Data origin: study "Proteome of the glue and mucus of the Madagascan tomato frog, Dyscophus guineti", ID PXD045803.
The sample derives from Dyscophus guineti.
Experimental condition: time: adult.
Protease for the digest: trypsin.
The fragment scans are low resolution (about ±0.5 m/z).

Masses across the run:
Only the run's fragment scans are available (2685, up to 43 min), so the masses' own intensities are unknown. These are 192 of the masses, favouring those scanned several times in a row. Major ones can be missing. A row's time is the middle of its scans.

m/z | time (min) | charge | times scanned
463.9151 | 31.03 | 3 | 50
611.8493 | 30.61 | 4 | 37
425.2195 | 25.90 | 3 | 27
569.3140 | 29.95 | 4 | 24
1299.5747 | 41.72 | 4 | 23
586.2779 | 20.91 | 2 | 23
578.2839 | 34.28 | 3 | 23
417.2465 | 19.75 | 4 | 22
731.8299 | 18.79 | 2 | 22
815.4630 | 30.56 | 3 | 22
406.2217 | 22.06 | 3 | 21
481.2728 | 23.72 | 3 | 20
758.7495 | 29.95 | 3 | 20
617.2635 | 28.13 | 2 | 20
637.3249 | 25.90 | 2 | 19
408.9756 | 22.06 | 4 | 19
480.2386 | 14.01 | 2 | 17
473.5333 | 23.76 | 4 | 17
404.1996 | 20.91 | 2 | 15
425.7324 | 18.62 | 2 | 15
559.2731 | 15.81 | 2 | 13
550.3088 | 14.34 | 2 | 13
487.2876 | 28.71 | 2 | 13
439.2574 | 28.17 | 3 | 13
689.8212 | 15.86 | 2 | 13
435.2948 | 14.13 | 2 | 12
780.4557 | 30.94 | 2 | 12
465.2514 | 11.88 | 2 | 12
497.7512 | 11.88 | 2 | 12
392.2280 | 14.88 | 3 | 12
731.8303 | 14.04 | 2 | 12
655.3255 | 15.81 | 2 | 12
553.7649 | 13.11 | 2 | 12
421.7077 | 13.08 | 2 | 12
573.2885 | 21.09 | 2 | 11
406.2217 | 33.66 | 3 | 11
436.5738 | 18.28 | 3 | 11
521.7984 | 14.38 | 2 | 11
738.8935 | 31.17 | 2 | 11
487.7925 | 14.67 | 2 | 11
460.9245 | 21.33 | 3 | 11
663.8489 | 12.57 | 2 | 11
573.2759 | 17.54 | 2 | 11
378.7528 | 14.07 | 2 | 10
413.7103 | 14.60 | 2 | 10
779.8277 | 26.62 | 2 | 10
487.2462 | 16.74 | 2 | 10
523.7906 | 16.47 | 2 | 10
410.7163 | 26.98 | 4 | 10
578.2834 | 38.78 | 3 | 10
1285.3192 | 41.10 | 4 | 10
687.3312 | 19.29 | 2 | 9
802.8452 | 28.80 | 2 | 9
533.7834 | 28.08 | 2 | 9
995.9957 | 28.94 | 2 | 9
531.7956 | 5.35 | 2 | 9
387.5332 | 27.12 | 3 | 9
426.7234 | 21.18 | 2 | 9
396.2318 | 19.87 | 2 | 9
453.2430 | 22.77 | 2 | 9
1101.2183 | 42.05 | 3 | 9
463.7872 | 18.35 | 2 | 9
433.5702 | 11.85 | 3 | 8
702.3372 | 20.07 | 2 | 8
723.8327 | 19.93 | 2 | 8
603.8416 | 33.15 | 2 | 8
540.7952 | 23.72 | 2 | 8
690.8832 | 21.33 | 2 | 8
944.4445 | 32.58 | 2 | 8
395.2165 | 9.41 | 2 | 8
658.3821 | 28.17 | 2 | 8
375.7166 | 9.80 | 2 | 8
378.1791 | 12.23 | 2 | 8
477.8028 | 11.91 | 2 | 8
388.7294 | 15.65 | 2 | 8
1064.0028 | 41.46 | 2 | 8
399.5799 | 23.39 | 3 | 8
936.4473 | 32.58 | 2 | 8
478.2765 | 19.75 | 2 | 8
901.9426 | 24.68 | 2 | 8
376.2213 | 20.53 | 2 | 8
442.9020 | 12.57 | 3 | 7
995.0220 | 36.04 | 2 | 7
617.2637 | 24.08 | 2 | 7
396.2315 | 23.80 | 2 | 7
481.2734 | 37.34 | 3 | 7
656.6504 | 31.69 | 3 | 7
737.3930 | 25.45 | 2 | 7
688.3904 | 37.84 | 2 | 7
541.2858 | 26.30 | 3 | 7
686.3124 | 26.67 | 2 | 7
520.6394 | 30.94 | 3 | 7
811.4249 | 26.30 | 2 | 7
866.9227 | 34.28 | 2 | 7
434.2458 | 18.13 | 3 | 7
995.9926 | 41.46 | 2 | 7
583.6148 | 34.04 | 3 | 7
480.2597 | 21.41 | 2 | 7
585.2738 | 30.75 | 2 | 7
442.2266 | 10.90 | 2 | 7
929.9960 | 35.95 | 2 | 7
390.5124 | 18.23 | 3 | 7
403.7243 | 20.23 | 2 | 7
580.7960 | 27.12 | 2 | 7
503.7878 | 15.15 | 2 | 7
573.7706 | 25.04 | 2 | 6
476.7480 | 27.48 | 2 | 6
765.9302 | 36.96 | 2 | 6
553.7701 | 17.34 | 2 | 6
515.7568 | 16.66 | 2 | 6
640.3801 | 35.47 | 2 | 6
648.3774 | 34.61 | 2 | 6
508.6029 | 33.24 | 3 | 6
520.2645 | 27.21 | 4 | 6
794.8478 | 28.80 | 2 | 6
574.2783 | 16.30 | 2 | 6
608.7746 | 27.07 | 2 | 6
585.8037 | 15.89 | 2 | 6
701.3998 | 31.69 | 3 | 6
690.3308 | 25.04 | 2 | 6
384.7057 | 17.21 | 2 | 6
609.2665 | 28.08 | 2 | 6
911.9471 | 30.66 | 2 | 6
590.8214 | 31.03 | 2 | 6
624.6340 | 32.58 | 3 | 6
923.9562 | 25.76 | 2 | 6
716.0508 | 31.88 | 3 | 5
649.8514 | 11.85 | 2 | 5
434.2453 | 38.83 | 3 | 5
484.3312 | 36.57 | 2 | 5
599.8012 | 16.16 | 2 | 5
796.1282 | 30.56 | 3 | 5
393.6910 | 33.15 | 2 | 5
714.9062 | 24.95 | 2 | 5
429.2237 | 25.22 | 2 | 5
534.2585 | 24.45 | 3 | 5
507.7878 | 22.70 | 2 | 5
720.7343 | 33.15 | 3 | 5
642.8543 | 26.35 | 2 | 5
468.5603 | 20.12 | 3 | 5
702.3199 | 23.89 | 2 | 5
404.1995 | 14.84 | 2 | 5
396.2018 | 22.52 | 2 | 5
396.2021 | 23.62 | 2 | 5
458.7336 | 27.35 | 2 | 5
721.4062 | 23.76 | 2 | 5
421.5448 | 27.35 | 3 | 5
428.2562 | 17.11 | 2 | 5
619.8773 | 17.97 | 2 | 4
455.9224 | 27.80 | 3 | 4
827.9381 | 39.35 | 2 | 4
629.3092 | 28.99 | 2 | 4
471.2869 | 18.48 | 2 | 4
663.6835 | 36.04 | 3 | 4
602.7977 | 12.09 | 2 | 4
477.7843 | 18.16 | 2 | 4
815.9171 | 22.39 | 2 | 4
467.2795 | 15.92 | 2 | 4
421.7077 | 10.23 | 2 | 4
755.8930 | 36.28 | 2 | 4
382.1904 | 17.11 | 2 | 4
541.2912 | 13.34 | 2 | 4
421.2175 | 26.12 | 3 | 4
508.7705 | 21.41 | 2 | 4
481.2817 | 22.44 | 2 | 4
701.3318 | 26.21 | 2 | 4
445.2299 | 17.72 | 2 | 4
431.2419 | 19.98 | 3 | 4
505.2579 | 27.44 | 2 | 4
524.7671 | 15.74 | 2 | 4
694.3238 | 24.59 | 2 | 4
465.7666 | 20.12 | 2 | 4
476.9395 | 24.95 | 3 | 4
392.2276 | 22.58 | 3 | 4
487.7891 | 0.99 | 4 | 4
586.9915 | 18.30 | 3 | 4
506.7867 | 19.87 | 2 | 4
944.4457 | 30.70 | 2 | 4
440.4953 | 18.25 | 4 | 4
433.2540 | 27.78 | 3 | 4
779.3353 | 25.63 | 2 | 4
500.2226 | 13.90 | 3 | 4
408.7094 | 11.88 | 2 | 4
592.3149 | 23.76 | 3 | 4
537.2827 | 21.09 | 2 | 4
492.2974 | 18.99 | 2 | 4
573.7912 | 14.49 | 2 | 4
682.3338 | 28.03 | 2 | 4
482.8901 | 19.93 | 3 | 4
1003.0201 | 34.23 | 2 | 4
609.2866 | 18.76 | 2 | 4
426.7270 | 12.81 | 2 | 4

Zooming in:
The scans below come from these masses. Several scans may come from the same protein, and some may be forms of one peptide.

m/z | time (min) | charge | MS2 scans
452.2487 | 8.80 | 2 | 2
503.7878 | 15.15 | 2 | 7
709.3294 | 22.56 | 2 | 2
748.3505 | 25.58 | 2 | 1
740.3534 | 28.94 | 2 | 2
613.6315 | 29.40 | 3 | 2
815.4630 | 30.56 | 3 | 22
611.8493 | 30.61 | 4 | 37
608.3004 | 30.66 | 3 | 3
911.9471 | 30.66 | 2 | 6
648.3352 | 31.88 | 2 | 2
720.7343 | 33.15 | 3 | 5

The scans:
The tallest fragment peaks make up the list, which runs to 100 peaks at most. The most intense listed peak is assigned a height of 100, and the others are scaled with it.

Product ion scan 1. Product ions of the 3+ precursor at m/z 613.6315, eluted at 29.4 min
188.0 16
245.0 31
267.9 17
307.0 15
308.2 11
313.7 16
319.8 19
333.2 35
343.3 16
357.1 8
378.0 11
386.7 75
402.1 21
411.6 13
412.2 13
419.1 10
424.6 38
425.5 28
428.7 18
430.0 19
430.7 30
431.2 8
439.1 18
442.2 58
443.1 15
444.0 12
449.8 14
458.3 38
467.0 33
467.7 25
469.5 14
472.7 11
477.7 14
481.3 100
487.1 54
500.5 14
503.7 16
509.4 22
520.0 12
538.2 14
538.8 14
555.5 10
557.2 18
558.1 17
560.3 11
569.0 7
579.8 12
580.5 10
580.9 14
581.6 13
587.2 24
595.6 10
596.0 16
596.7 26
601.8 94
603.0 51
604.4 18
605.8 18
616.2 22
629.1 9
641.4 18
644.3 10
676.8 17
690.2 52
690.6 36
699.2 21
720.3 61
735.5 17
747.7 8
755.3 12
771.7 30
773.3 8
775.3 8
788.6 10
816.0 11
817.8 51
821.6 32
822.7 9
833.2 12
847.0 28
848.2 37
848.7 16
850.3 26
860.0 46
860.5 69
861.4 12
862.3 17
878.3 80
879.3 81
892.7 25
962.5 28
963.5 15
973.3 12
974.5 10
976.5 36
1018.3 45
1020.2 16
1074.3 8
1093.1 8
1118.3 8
Fragment assignments:
442.2,y4
557.2,y5
720.3,y6
821.6,y7
878.3,y8
817.8,y14++
333.2,b3
616.2,b5
848.2,b7
424.6,b7++
481.3,b8++
1018.3,b9
560.3,b10++
699.2,b12++
747.7,b13++
847.0,b15++
412.2,b4-H2O
443.1,y4 isotope
822.7,y7 isotope
Leading candidate: GM[Oxidation]KPWMTIGTYDPPTK
Assignment confidence: 99%
Source protein: PRIT domain-containing protein (A0AAU7BBB6, Dyscophus guineti)

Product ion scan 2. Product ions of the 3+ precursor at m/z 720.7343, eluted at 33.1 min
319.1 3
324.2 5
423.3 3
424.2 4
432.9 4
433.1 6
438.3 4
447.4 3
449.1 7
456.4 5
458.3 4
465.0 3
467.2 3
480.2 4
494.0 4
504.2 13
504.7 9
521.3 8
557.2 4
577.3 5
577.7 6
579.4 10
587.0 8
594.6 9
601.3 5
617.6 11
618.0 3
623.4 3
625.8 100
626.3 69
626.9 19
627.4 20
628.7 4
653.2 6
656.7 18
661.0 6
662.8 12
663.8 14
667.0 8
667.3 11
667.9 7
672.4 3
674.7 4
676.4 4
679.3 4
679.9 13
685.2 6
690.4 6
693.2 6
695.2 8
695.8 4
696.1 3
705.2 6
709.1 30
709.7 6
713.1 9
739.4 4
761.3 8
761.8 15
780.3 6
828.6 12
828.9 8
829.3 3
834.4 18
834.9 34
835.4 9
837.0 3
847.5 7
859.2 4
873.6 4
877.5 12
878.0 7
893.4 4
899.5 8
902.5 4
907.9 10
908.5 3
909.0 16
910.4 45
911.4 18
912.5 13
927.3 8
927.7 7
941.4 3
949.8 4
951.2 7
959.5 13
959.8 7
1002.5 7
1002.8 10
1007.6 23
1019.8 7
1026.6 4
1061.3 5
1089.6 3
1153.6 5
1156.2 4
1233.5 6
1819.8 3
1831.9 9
Fragment assignments:
458.3,y4
828.6,y8
927.7,y9
1153.6,y11
577.3,y11++
625.8,y12++
907.9,y17++
601.3,b5
910.4,b8
504.2,b9++
617.6,b11++
667.0,b12++
951.2,b18++
1007.6,b9 or b19++
911.4,b8 isotope
Leading candidate: DETVRVPIPPEVGSEPVVIK
Assignment confidence: 99%
Source protein: PRIT domain-containing protein (A0AAU7BBB6, Dyscophus guineti)

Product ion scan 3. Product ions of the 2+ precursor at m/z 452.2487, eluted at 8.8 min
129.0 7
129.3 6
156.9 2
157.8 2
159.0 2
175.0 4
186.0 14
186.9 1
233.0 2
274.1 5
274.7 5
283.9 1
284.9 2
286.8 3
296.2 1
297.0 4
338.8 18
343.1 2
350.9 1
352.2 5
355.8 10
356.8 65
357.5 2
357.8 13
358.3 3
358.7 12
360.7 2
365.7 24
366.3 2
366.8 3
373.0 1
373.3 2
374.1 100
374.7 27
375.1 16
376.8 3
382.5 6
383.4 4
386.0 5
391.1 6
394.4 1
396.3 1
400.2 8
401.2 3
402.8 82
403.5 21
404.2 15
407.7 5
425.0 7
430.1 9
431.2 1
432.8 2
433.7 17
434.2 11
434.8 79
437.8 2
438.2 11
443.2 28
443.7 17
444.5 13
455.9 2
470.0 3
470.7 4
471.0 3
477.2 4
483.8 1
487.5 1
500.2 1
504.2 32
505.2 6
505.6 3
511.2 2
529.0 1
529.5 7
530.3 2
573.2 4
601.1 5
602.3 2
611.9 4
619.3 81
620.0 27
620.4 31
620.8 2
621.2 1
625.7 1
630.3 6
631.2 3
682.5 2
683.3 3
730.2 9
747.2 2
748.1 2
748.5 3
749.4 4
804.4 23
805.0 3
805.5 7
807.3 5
Fragment assignments:
175.0,y1
274.1,y2
504.2,y4
619.3,y5
374.1,y6++
804.4,y7
402.8,y7++
400.2,b4
630.3,b6
129.0,a2
443.2,precursor-H2O++
401.2,b4 isotope
505.2,y4 isotope
631.2,b6 isotope
Leading candidate: VGKDETVR
Assignment confidence: 99%
Source protein: PRIT domain-containing protein (A0AAU7BBB6, Dyscophus guineti)

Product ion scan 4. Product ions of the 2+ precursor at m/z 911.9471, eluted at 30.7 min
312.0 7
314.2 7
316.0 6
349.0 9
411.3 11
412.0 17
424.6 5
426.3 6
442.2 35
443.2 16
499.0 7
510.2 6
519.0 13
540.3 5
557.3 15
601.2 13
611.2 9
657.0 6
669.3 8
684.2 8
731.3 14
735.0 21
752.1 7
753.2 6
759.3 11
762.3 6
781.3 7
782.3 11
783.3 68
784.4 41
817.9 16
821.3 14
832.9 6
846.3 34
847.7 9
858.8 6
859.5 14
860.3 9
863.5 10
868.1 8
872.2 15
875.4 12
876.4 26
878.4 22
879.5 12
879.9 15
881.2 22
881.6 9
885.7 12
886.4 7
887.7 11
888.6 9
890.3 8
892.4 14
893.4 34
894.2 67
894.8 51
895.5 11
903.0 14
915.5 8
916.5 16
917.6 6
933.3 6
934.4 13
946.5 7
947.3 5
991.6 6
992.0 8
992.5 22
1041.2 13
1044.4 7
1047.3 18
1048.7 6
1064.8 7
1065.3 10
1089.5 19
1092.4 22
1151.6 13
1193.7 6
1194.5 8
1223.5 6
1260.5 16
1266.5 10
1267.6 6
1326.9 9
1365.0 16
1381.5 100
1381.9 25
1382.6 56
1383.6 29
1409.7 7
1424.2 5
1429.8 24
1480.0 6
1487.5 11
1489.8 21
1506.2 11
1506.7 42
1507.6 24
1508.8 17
Relative to scan 1, the neutral mass is about 15.99 Da lighter. Recurring here: that scan's y4, y5, y7, y8 and y14++.
Fragment assignments:
442.2,y4
557.3,y5
821.3,y7
878.4,y8
991.6,y9
1092.4,y10
1223.5,y11
1409.7,y12
1506.7,y13
817.9,y14++
731.3,b6
1266.5,b11
1381.5,b12
540.3,y5-NH3
903.0,precursor-H2O++
879.5,y8 isotope
1267.6,b11 isotope
1507.6,y13 isotope
Leading candidate: GMKPWMTIGTYDPPTK
Assignment confidence: 99%
Source protein: PRIT domain-containing protein (A0AAU7BBB6, Dyscophus guineti)

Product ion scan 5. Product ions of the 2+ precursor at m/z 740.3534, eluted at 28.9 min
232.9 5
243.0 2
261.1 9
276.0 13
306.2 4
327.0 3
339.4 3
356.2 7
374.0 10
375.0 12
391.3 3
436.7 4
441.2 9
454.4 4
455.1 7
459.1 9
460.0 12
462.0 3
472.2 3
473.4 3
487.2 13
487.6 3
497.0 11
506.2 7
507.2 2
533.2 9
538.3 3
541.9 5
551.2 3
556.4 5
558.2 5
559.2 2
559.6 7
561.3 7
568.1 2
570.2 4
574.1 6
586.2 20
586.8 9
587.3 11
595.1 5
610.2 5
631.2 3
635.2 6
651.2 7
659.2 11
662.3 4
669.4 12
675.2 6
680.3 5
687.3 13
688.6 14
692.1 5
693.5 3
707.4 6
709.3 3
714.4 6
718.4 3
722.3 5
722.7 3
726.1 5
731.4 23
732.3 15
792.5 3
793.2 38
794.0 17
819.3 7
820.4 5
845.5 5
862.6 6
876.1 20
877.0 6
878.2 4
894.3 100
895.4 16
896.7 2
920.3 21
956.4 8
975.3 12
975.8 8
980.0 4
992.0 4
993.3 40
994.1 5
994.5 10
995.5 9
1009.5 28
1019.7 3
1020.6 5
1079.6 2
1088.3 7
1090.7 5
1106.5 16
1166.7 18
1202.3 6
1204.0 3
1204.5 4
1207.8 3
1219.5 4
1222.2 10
Fragment assignments:
276.0,y2
506.2,y4
635.2,y5
793.2,y7
894.3,y8
993.3,y9
497.0,y9++
1106.5,y10
1219.5,y11
261.1,b2
374.0,b3
487.2,b4
586.2,b5
687.3,b6
845.5,b8
1204.5,b11
975.3,y9-H2O
243.0,b2-H2O
956.4,b9-H2O
459.1,a4
558.2,a5
731.4,precursor-H2O++
507.2,y4 isotope
794.0,y7 isotope
895.4,y8 isotope
Leading candidate: MELLVTGTEDDTR
Assignment confidence: 99%
Source protein: PRIT domain-containing protein (A0AAU7BBB6, Dyscophus guineti)

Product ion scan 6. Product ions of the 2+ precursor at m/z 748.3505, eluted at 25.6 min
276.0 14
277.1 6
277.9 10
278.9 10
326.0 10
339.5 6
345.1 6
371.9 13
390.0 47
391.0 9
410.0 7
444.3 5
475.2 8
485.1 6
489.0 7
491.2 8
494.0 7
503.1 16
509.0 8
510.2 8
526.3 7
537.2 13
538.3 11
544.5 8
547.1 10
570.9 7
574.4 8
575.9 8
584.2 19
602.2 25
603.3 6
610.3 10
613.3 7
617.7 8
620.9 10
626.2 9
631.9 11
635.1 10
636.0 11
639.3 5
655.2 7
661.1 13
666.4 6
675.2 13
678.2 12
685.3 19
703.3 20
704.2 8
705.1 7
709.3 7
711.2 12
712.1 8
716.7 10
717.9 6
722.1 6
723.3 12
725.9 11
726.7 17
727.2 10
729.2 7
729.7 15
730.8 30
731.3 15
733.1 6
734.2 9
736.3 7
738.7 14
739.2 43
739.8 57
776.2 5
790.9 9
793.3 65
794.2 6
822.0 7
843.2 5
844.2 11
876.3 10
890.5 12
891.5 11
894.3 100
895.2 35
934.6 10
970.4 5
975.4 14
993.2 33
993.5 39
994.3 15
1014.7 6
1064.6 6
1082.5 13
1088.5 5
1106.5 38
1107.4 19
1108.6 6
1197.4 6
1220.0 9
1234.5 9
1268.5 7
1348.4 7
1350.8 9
Relative to scan 5, the neutral mass is about 15.99 Da heavier. Recurring here: that scan's y2, y5, y7, y8, y9 and y10. Shifted by that mass: scan 5's b3 to 390.0, b4 to 503.1, b5 to 602.2, b6 to 703.3.
Fragment assignments:
276.0,y2
391.0,y3
635.1,y5
736.3,y6
793.3,y7
894.3,y8
993.5,y9
1106.5,y10
610.3,y11++
390.0,b3
503.1,b4
602.2,b5
703.3,b6
776.2,y7-NH3
876.3,y8-H2O
975.4,y9-H2O
1088.5,y10-H2O
485.1,b4-H2O
584.2,b5-H2O
685.3,b6-H2O
843.2,b8-H2O
475.2,a4
675.2,a6 or y12++
739.2,precursor-H2O++
603.3,b5 isotope
704.2,b6 isotope
794.2,y7 isotope
895.2,y8 isotope
994.3,y9 isotope
1107.4,y10 isotope
Leading candidate: M[Oxidation]ELLVTGTEDDTR
Assignment confidence: 99%
Source protein: PRIT domain-containing protein (A0AAU7BBB6, Dyscophus guineti)

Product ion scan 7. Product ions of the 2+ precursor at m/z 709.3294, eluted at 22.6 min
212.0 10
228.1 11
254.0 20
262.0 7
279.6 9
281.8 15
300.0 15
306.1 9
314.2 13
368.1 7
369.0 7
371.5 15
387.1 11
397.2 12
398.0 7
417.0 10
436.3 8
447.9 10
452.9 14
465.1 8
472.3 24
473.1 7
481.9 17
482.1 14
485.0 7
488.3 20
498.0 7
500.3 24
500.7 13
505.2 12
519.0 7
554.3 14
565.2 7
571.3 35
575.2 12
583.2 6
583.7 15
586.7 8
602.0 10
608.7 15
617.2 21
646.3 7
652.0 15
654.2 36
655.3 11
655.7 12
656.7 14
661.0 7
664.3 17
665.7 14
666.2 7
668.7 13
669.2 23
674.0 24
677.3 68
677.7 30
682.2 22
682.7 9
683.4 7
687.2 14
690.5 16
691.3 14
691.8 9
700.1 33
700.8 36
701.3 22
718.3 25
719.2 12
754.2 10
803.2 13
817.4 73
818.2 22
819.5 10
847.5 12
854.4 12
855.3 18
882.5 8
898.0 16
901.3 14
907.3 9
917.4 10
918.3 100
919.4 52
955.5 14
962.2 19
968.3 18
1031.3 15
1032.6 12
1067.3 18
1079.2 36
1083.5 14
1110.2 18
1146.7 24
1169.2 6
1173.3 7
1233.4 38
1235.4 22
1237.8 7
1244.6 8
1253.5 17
Fragment assignments:
397.2,y3
571.3,y5
718.3,y6
817.4,y7
918.3,y8
1146.7,y10
1233.4,y11
666.2,y12++
387.1,b4
500.3,b5
847.5,b8
254.0,b3-H2O
369.0,b4-H2O
482.1,b5-H2O
583.2,b6-H2O
1253.5,b12-H2O
472.3,a5
700.8,precursor-H2O++
719.2,y6 isotope
919.4,y8 isotope
Leading candidate: SPSDITVM[Oxidation]SSSYK
Assignment confidence: 99%
Source protein: PRIT domain-containing protein (A0AAU7BBB6, Dyscophus guineti)

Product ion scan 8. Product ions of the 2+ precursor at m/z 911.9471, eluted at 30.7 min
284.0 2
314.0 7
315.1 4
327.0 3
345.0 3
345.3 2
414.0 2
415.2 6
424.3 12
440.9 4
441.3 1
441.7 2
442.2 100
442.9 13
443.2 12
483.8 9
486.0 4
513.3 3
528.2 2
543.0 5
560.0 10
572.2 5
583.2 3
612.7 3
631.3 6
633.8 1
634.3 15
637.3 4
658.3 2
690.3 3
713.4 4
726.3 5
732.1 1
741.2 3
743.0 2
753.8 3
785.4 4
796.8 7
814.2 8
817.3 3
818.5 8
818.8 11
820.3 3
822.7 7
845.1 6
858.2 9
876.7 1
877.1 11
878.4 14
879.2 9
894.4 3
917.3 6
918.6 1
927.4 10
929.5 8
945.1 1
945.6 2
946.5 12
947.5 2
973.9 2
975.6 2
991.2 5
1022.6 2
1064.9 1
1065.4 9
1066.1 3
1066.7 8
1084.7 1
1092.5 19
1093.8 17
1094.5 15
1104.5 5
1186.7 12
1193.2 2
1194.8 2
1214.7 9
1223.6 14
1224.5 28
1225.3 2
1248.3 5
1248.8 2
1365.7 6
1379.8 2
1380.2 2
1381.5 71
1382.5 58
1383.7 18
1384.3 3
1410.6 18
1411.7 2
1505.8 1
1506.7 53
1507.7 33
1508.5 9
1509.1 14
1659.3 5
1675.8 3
Same precursor as scan 4 and at about the same time. Recurring here: that scan's b12, y4, y8, y10, y11 and y13.
Fragment assignments:
345.3,y3
442.2,y4
878.4,y8
1092.5,y10
1223.6,y11
1506.7,y13
753.8,y13++
1381.5,b12
424.3,y4-H2O
583.2,b5-NH3
713.4,b6-H2O
814.2,b7-H2O
927.4,b8-H2O
572.2,a5
1382.5,b12 isotope
1507.7,y13 isotope
Leading candidate: GMKPWMTIGTYDPPTK
Assignment confidence: 99%
Source protein: PRIT domain-containing protein (A0AAU7BBB6, Dyscophus guineti)

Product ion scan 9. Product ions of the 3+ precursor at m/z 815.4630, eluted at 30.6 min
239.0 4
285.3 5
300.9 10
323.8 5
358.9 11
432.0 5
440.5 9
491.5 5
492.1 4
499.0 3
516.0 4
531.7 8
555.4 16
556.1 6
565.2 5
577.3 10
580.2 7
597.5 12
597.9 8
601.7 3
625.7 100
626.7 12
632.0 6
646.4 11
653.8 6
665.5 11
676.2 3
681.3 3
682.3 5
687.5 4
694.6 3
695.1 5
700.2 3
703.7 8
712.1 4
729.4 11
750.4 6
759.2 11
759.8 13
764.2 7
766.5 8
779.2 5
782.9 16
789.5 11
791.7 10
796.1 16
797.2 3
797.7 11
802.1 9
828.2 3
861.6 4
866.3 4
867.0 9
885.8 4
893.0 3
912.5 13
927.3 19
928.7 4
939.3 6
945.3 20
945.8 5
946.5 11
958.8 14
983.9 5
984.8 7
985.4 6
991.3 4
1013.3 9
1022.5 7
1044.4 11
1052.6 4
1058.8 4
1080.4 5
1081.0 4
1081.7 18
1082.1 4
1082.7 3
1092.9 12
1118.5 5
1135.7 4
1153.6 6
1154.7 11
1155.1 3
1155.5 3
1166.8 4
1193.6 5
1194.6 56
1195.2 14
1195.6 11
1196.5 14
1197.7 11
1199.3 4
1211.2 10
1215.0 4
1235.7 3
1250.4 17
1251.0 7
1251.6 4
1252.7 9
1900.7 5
Relative to scan 2, the neutral mass is about 284.19 Da heavier. Shared peaks include scan 2's y9, y11, y11++ and y12++. Moved by the same mass, divided by the ion's charge: that scan's b8 to 1194.6 (b11 here), b9++ to 646.4 (b12++ here), b11++ to 759.8 (b14++ here), b18++ to 1092.9 (b21++ here).
Fragment assignments:
358.9,y3
555.4,y5
927.3,y9
1153.6,y11
577.3,y11++
1250.4,y12
625.7,y12++
958.8,y18++
1080.4,y20++
729.4,b7
1081.7,b10
1194.6,b11
597.5,b11++
646.4,b12++
759.8,b14++
945.3,b18++
1092.9,b21++
712.1,b7-NH3
Leading candidate: VGKDETVRVPIPPEVGSEPVVIK
Assignment confidence: 99%
Source protein: PRIT domain-containing protein (A0AAU7BBB6, Dyscophus guineti)

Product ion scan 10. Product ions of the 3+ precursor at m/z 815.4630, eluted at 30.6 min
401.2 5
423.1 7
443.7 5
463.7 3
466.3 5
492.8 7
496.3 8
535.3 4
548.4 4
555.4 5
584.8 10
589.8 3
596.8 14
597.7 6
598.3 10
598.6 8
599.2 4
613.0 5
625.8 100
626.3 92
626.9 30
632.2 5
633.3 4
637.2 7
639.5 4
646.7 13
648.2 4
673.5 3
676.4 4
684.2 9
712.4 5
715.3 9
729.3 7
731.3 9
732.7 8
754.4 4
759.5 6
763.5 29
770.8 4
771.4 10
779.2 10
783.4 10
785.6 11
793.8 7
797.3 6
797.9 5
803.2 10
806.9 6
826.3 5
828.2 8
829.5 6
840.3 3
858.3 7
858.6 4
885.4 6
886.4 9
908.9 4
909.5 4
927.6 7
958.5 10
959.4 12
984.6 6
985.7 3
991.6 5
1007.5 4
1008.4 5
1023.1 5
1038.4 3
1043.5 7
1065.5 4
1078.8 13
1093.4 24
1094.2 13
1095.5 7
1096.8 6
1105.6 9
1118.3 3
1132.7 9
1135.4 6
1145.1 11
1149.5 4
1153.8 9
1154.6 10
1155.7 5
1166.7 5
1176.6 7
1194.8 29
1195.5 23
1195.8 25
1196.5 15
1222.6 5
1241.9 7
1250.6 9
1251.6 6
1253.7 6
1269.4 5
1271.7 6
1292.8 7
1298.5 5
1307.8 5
Same precursor as scan 9 and at about the same time. The peaks in common include scan 9's b12++, b21++, y5, y9, y11, y12, y12++ and y18++.
Fragment assignments:
555.4,y5
684.2,y6
771.4,y7
927.6,y9
1153.8,y11
1250.6,y12
625.8,y12++
731.3,y14++
858.6,y16++
958.5,y18++
1145.1,y21++
763.5,y21+++
729.3,b7
885.4,b8
984.6,b9
1194.8,b11
598.3,b11++
646.7,b12++
1093.4,b21++
985.7,b9 isotope
1251.6,y12 isotope
Leading candidate: VGKDETVRVPIPPEVGSEPVVIK
Assignment confidence: 99%
Source protein: PRIT domain-containing protein (A0AAU7BBB6, Dyscophus guineti)

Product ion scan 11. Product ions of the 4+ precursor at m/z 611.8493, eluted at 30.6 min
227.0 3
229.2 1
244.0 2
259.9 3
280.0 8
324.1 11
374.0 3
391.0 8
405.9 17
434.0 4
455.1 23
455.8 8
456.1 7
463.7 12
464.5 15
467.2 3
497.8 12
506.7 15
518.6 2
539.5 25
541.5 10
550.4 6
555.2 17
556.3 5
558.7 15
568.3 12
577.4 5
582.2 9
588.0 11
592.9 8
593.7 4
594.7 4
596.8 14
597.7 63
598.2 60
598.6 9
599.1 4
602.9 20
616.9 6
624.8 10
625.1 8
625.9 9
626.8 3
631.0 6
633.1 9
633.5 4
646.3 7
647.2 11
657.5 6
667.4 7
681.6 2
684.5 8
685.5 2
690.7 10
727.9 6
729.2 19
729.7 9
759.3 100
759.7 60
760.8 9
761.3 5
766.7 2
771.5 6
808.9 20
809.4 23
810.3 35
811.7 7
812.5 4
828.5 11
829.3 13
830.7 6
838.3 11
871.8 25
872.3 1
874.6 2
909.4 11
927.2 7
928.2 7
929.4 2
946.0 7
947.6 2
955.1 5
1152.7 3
The same neutral mass as scan 9, at another charge and at about the same time. Shared peaks include scan 9's b11++, y5 and y11++.
Fragment assignments:
555.2,y5
684.5,y6
771.5,y7
828.5,y8
464.5,y9++
577.4,y11++
541.5,b10++
597.7,b11++
759.3,b14++
809.4,b15++
588.0,b17+++
667.4,y6-NH3
568.3,y11-H2O++
729.2,b7 or b21+++
556.3,y5 isotope
685.5,y6 isotope
Leading candidate: VGKDETVRVPIPPEVGSEPVVIK
Assignment confidence: 99%
Source protein: PRIT domain-containing protein (A0AAU7BBB6, Dyscophus guineti)

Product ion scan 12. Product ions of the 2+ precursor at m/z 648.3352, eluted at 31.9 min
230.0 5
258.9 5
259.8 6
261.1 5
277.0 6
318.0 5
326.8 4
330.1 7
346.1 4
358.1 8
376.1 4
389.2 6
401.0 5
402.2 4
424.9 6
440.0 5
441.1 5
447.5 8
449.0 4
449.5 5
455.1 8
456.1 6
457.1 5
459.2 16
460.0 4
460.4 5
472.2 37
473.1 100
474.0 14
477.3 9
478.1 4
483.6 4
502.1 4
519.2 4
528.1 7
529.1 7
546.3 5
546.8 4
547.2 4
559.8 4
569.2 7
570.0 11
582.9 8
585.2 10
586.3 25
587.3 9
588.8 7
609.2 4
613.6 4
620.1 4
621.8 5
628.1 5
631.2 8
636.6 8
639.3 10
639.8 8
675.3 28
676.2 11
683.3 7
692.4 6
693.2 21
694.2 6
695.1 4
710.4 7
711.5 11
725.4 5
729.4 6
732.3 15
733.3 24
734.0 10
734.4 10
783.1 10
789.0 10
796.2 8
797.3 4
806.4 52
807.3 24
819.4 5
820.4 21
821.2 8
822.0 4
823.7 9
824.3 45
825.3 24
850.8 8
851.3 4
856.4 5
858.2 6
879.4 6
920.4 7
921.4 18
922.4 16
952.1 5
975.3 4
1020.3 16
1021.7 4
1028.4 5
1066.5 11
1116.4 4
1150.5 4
Fragment assignments:
261.1,y2
472.2,y4
585.2,y5
732.3,y6
819.4,y7
920.4,y8
277.0,b2
376.1,b3
477.3,b4
824.3,b7
921.4,b8
455.1,y4-NH3
459.2,b4-H2O
546.3,b5-H2O
693.2,b6-H2O
806.4,b7-H2O
683.3,a6
358.1,b3-H2O or y3-NH3
639.3,precursor-H2O++
460.0,b4-H2O isotope
694.2,b6-H2O isotope
807.3,b7-H2O isotope
825.3,b7 isotope
Leading candidate: EFVTSFLPNNK
Assignment confidence: 99%
Source protein: PRIT domain-containing protein (A0AAU7BBB6, Dyscophus guineti)

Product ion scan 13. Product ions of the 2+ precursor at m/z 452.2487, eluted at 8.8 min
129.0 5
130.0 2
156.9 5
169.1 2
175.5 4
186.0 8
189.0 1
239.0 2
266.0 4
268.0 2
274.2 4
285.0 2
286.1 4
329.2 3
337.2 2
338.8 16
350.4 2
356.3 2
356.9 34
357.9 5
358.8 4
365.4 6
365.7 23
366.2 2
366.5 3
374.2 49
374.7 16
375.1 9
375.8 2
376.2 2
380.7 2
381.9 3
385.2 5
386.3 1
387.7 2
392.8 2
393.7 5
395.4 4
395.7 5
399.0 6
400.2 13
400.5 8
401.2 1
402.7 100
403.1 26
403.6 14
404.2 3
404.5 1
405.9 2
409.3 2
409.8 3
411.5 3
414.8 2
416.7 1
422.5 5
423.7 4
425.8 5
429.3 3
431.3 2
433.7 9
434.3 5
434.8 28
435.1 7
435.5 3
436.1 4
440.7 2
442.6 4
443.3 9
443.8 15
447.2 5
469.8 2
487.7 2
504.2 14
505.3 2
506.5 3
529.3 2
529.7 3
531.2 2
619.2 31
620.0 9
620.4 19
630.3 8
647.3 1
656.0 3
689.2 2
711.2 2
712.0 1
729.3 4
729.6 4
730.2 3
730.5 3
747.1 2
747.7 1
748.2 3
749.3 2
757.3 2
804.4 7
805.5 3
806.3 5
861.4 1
The same precursor as scan 3 and at about the same time. Shared peaks include that scan's b4, b6, y2, y4, y5, y6++, y7 and y7++.
Fragment assignments:
274.2,y2
504.2,y4
619.2,y5
374.2,y6++
804.4,y7
402.7,y7++
400.2,b4
529.3,b5
630.3,b6
129.0,a2
443.3,precursor-H2O++
505.3,y4 isotope
620.0,y5 isotope
805.5,y7 isotope
Leading candidate: VGKDETVR
Assignment confidence: 99%
Source protein: PRIT domain-containing protein (A0AAU7BBB6, Dyscophus guineti)

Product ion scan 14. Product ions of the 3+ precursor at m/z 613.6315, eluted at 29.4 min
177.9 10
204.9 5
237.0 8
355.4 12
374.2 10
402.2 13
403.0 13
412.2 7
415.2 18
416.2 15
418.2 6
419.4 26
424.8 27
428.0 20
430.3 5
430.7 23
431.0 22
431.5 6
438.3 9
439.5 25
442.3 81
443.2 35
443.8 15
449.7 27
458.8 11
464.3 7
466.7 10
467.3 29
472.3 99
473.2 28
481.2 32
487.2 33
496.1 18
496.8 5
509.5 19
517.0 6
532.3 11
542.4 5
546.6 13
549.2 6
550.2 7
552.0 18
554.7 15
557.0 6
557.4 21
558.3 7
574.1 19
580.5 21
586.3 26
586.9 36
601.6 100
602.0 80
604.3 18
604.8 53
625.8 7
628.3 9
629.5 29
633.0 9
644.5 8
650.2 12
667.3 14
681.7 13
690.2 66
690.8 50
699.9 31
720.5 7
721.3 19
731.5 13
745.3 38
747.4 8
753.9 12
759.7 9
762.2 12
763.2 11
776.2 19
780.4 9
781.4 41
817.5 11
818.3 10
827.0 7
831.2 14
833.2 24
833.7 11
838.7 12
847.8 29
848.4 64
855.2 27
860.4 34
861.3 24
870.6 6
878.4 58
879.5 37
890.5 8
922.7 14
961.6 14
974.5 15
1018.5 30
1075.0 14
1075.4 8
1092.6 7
Same precursor as scan 1 and at about the same time. Shared peaks include scan 1's b7, b7++, b8++, b9, y4, y5, y6 and y8.
Fragment assignments:
442.3,y4
557.4,y5
720.5,y6
878.4,y8
1092.6,y10
753.9,y13++
204.9,b2
430.3,b4
747.4,b6
374.2,b6++
848.4,b7
424.8,b7++
961.6,b8
481.2,b8++
1018.5,b9
412.2,b4-H2O
472.3,b8-H2O++
558.3,y5 isotope
879.5,y8 isotope
Leading candidate: GM[Oxidation]KPWMTIGTYDPPTK
Assignment confidence: 95%
Other possibilities: GMKPWM[Oxidation]TIGTYDPPTK (prob. 5%)
Source protein: PRIT domain-containing protein (A0AAU7BBB6, Dyscophus guineti)

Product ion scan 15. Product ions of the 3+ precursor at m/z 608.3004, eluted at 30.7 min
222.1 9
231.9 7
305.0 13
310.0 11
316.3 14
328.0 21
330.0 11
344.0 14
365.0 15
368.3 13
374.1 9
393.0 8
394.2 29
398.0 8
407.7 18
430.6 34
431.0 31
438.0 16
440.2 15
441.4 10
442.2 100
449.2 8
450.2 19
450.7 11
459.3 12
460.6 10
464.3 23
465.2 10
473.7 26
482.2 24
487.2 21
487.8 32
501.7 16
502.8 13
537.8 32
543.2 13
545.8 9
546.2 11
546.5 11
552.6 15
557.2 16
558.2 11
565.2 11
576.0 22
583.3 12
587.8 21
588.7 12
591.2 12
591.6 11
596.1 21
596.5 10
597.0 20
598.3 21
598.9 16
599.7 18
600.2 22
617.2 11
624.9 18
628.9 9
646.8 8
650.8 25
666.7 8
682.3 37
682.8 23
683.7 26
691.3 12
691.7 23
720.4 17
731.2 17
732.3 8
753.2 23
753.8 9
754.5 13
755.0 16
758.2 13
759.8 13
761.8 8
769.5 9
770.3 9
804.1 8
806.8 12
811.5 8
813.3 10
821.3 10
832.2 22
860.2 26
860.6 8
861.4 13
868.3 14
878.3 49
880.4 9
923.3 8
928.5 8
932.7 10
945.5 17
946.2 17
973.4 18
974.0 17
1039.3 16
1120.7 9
Same neutral mass as scan 4, in a different charge state and at about the same time. The peaks in common include that scan's b6, y4, y5, y7 and y8.
Fragment assignments:
442.2,y4
557.2,y5
720.4,y6
821.3,y7
878.3,y8
753.8,y13++
600.2,b5
731.2,b6
832.2,b7
945.5,b8
501.7,b9++
691.3,b12++
430.6,y8-H2O++
537.8,y10-H2O++
682.3,b12-H2O++
732.3,b6 isotope
Leading candidate: GMKPWMTIGTYDPPTK
Assignment confidence: 99%
Source protein: PRIT domain-containing protein (A0AAU7BBB6, Dyscophus guineti)

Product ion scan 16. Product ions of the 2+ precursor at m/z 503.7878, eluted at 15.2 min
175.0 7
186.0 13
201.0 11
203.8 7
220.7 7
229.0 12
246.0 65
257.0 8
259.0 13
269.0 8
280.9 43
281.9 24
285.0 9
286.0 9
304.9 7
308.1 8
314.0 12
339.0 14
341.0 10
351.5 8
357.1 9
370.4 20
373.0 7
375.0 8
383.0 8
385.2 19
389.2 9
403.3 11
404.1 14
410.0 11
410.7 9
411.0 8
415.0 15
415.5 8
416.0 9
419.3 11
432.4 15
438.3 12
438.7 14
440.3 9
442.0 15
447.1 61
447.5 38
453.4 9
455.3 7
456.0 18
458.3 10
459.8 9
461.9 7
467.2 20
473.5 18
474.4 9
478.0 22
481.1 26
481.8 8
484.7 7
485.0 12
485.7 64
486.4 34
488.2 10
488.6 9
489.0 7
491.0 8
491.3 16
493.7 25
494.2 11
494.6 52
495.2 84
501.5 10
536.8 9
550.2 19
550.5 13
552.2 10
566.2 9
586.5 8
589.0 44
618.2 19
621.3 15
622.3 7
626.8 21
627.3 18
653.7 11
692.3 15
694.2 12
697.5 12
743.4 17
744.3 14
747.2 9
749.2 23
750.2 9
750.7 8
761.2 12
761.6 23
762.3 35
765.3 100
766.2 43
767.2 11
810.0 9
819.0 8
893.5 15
Fragment assignments:
175.0,y1
246.0,y2
375.0,y3
618.2,y5
765.3,y6
383.0,y6++
893.5,y7
447.1,y7++
389.2,b3
494.6,precursor-H2O++
766.2,y6 isotope
Leading candidate: IKFDKEAR
Assignment confidence: 95%
Source protein: PRIT domain-containing protein (A0AAU7BBB6, Dyscophus guineti)

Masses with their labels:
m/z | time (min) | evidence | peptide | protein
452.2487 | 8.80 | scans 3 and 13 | VGKDETVR | PRIT domain-containing protein (A0AAU7BBB6)
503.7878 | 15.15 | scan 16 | IKFDKEAR | PRIT domain-containing protein (A0AAU7BBB6)
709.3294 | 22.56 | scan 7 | SPSDITVM[Oxidation]SSSYK | PRIT domain-containing protein (A0AAU7BBB6)
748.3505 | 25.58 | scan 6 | M[Oxidation]ELLVTGTEDDTR | PRIT domain-containing protein (A0AAU7BBB6)
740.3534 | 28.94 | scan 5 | MELLVTGTEDDTR | PRIT domain-containing protein (A0AAU7BBB6)
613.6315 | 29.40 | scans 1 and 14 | GM[Oxidation]KPWMTIGTYDPPTK | PRIT domain-containing protein (A0AAU7BBB6)
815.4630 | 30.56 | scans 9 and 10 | VGKDETVRVPIPPEVGSEPVVIK | PRIT domain-containing protein (A0AAU7BBB6)
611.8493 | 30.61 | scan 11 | VGKDETVRVPIPPEVGSEPVVIK | PRIT domain-containing protein (A0AAU7BBB6)
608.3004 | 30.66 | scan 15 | GMKPWMTIGTYDPPTK | PRIT domain-containing protein (A0AAU7BBB6)
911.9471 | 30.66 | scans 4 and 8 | GMKPWMTIGTYDPPTK | PRIT domain-containing protein (A0AAU7BBB6)
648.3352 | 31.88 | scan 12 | EFVTSFLPNNK | PRIT domain-containing protein (A0AAU7BBB6)
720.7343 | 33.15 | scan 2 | DETVRVPIPPEVGSEPVVIK | PRIT domain-containing protein (A0AAU7BBB6)

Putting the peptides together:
- Scans 1, 2, 3, 4, 5, 6, 7, 8, 9, 10, 11, 12, 13, 14, 15 and 16: 8 peptides of PRIT domain-containing protein (A0AAU7BBB6, Dyscophus guineti). These scans cover residues 930-945, 948-958, 966-978 and 986-1029 of its 3243 residues.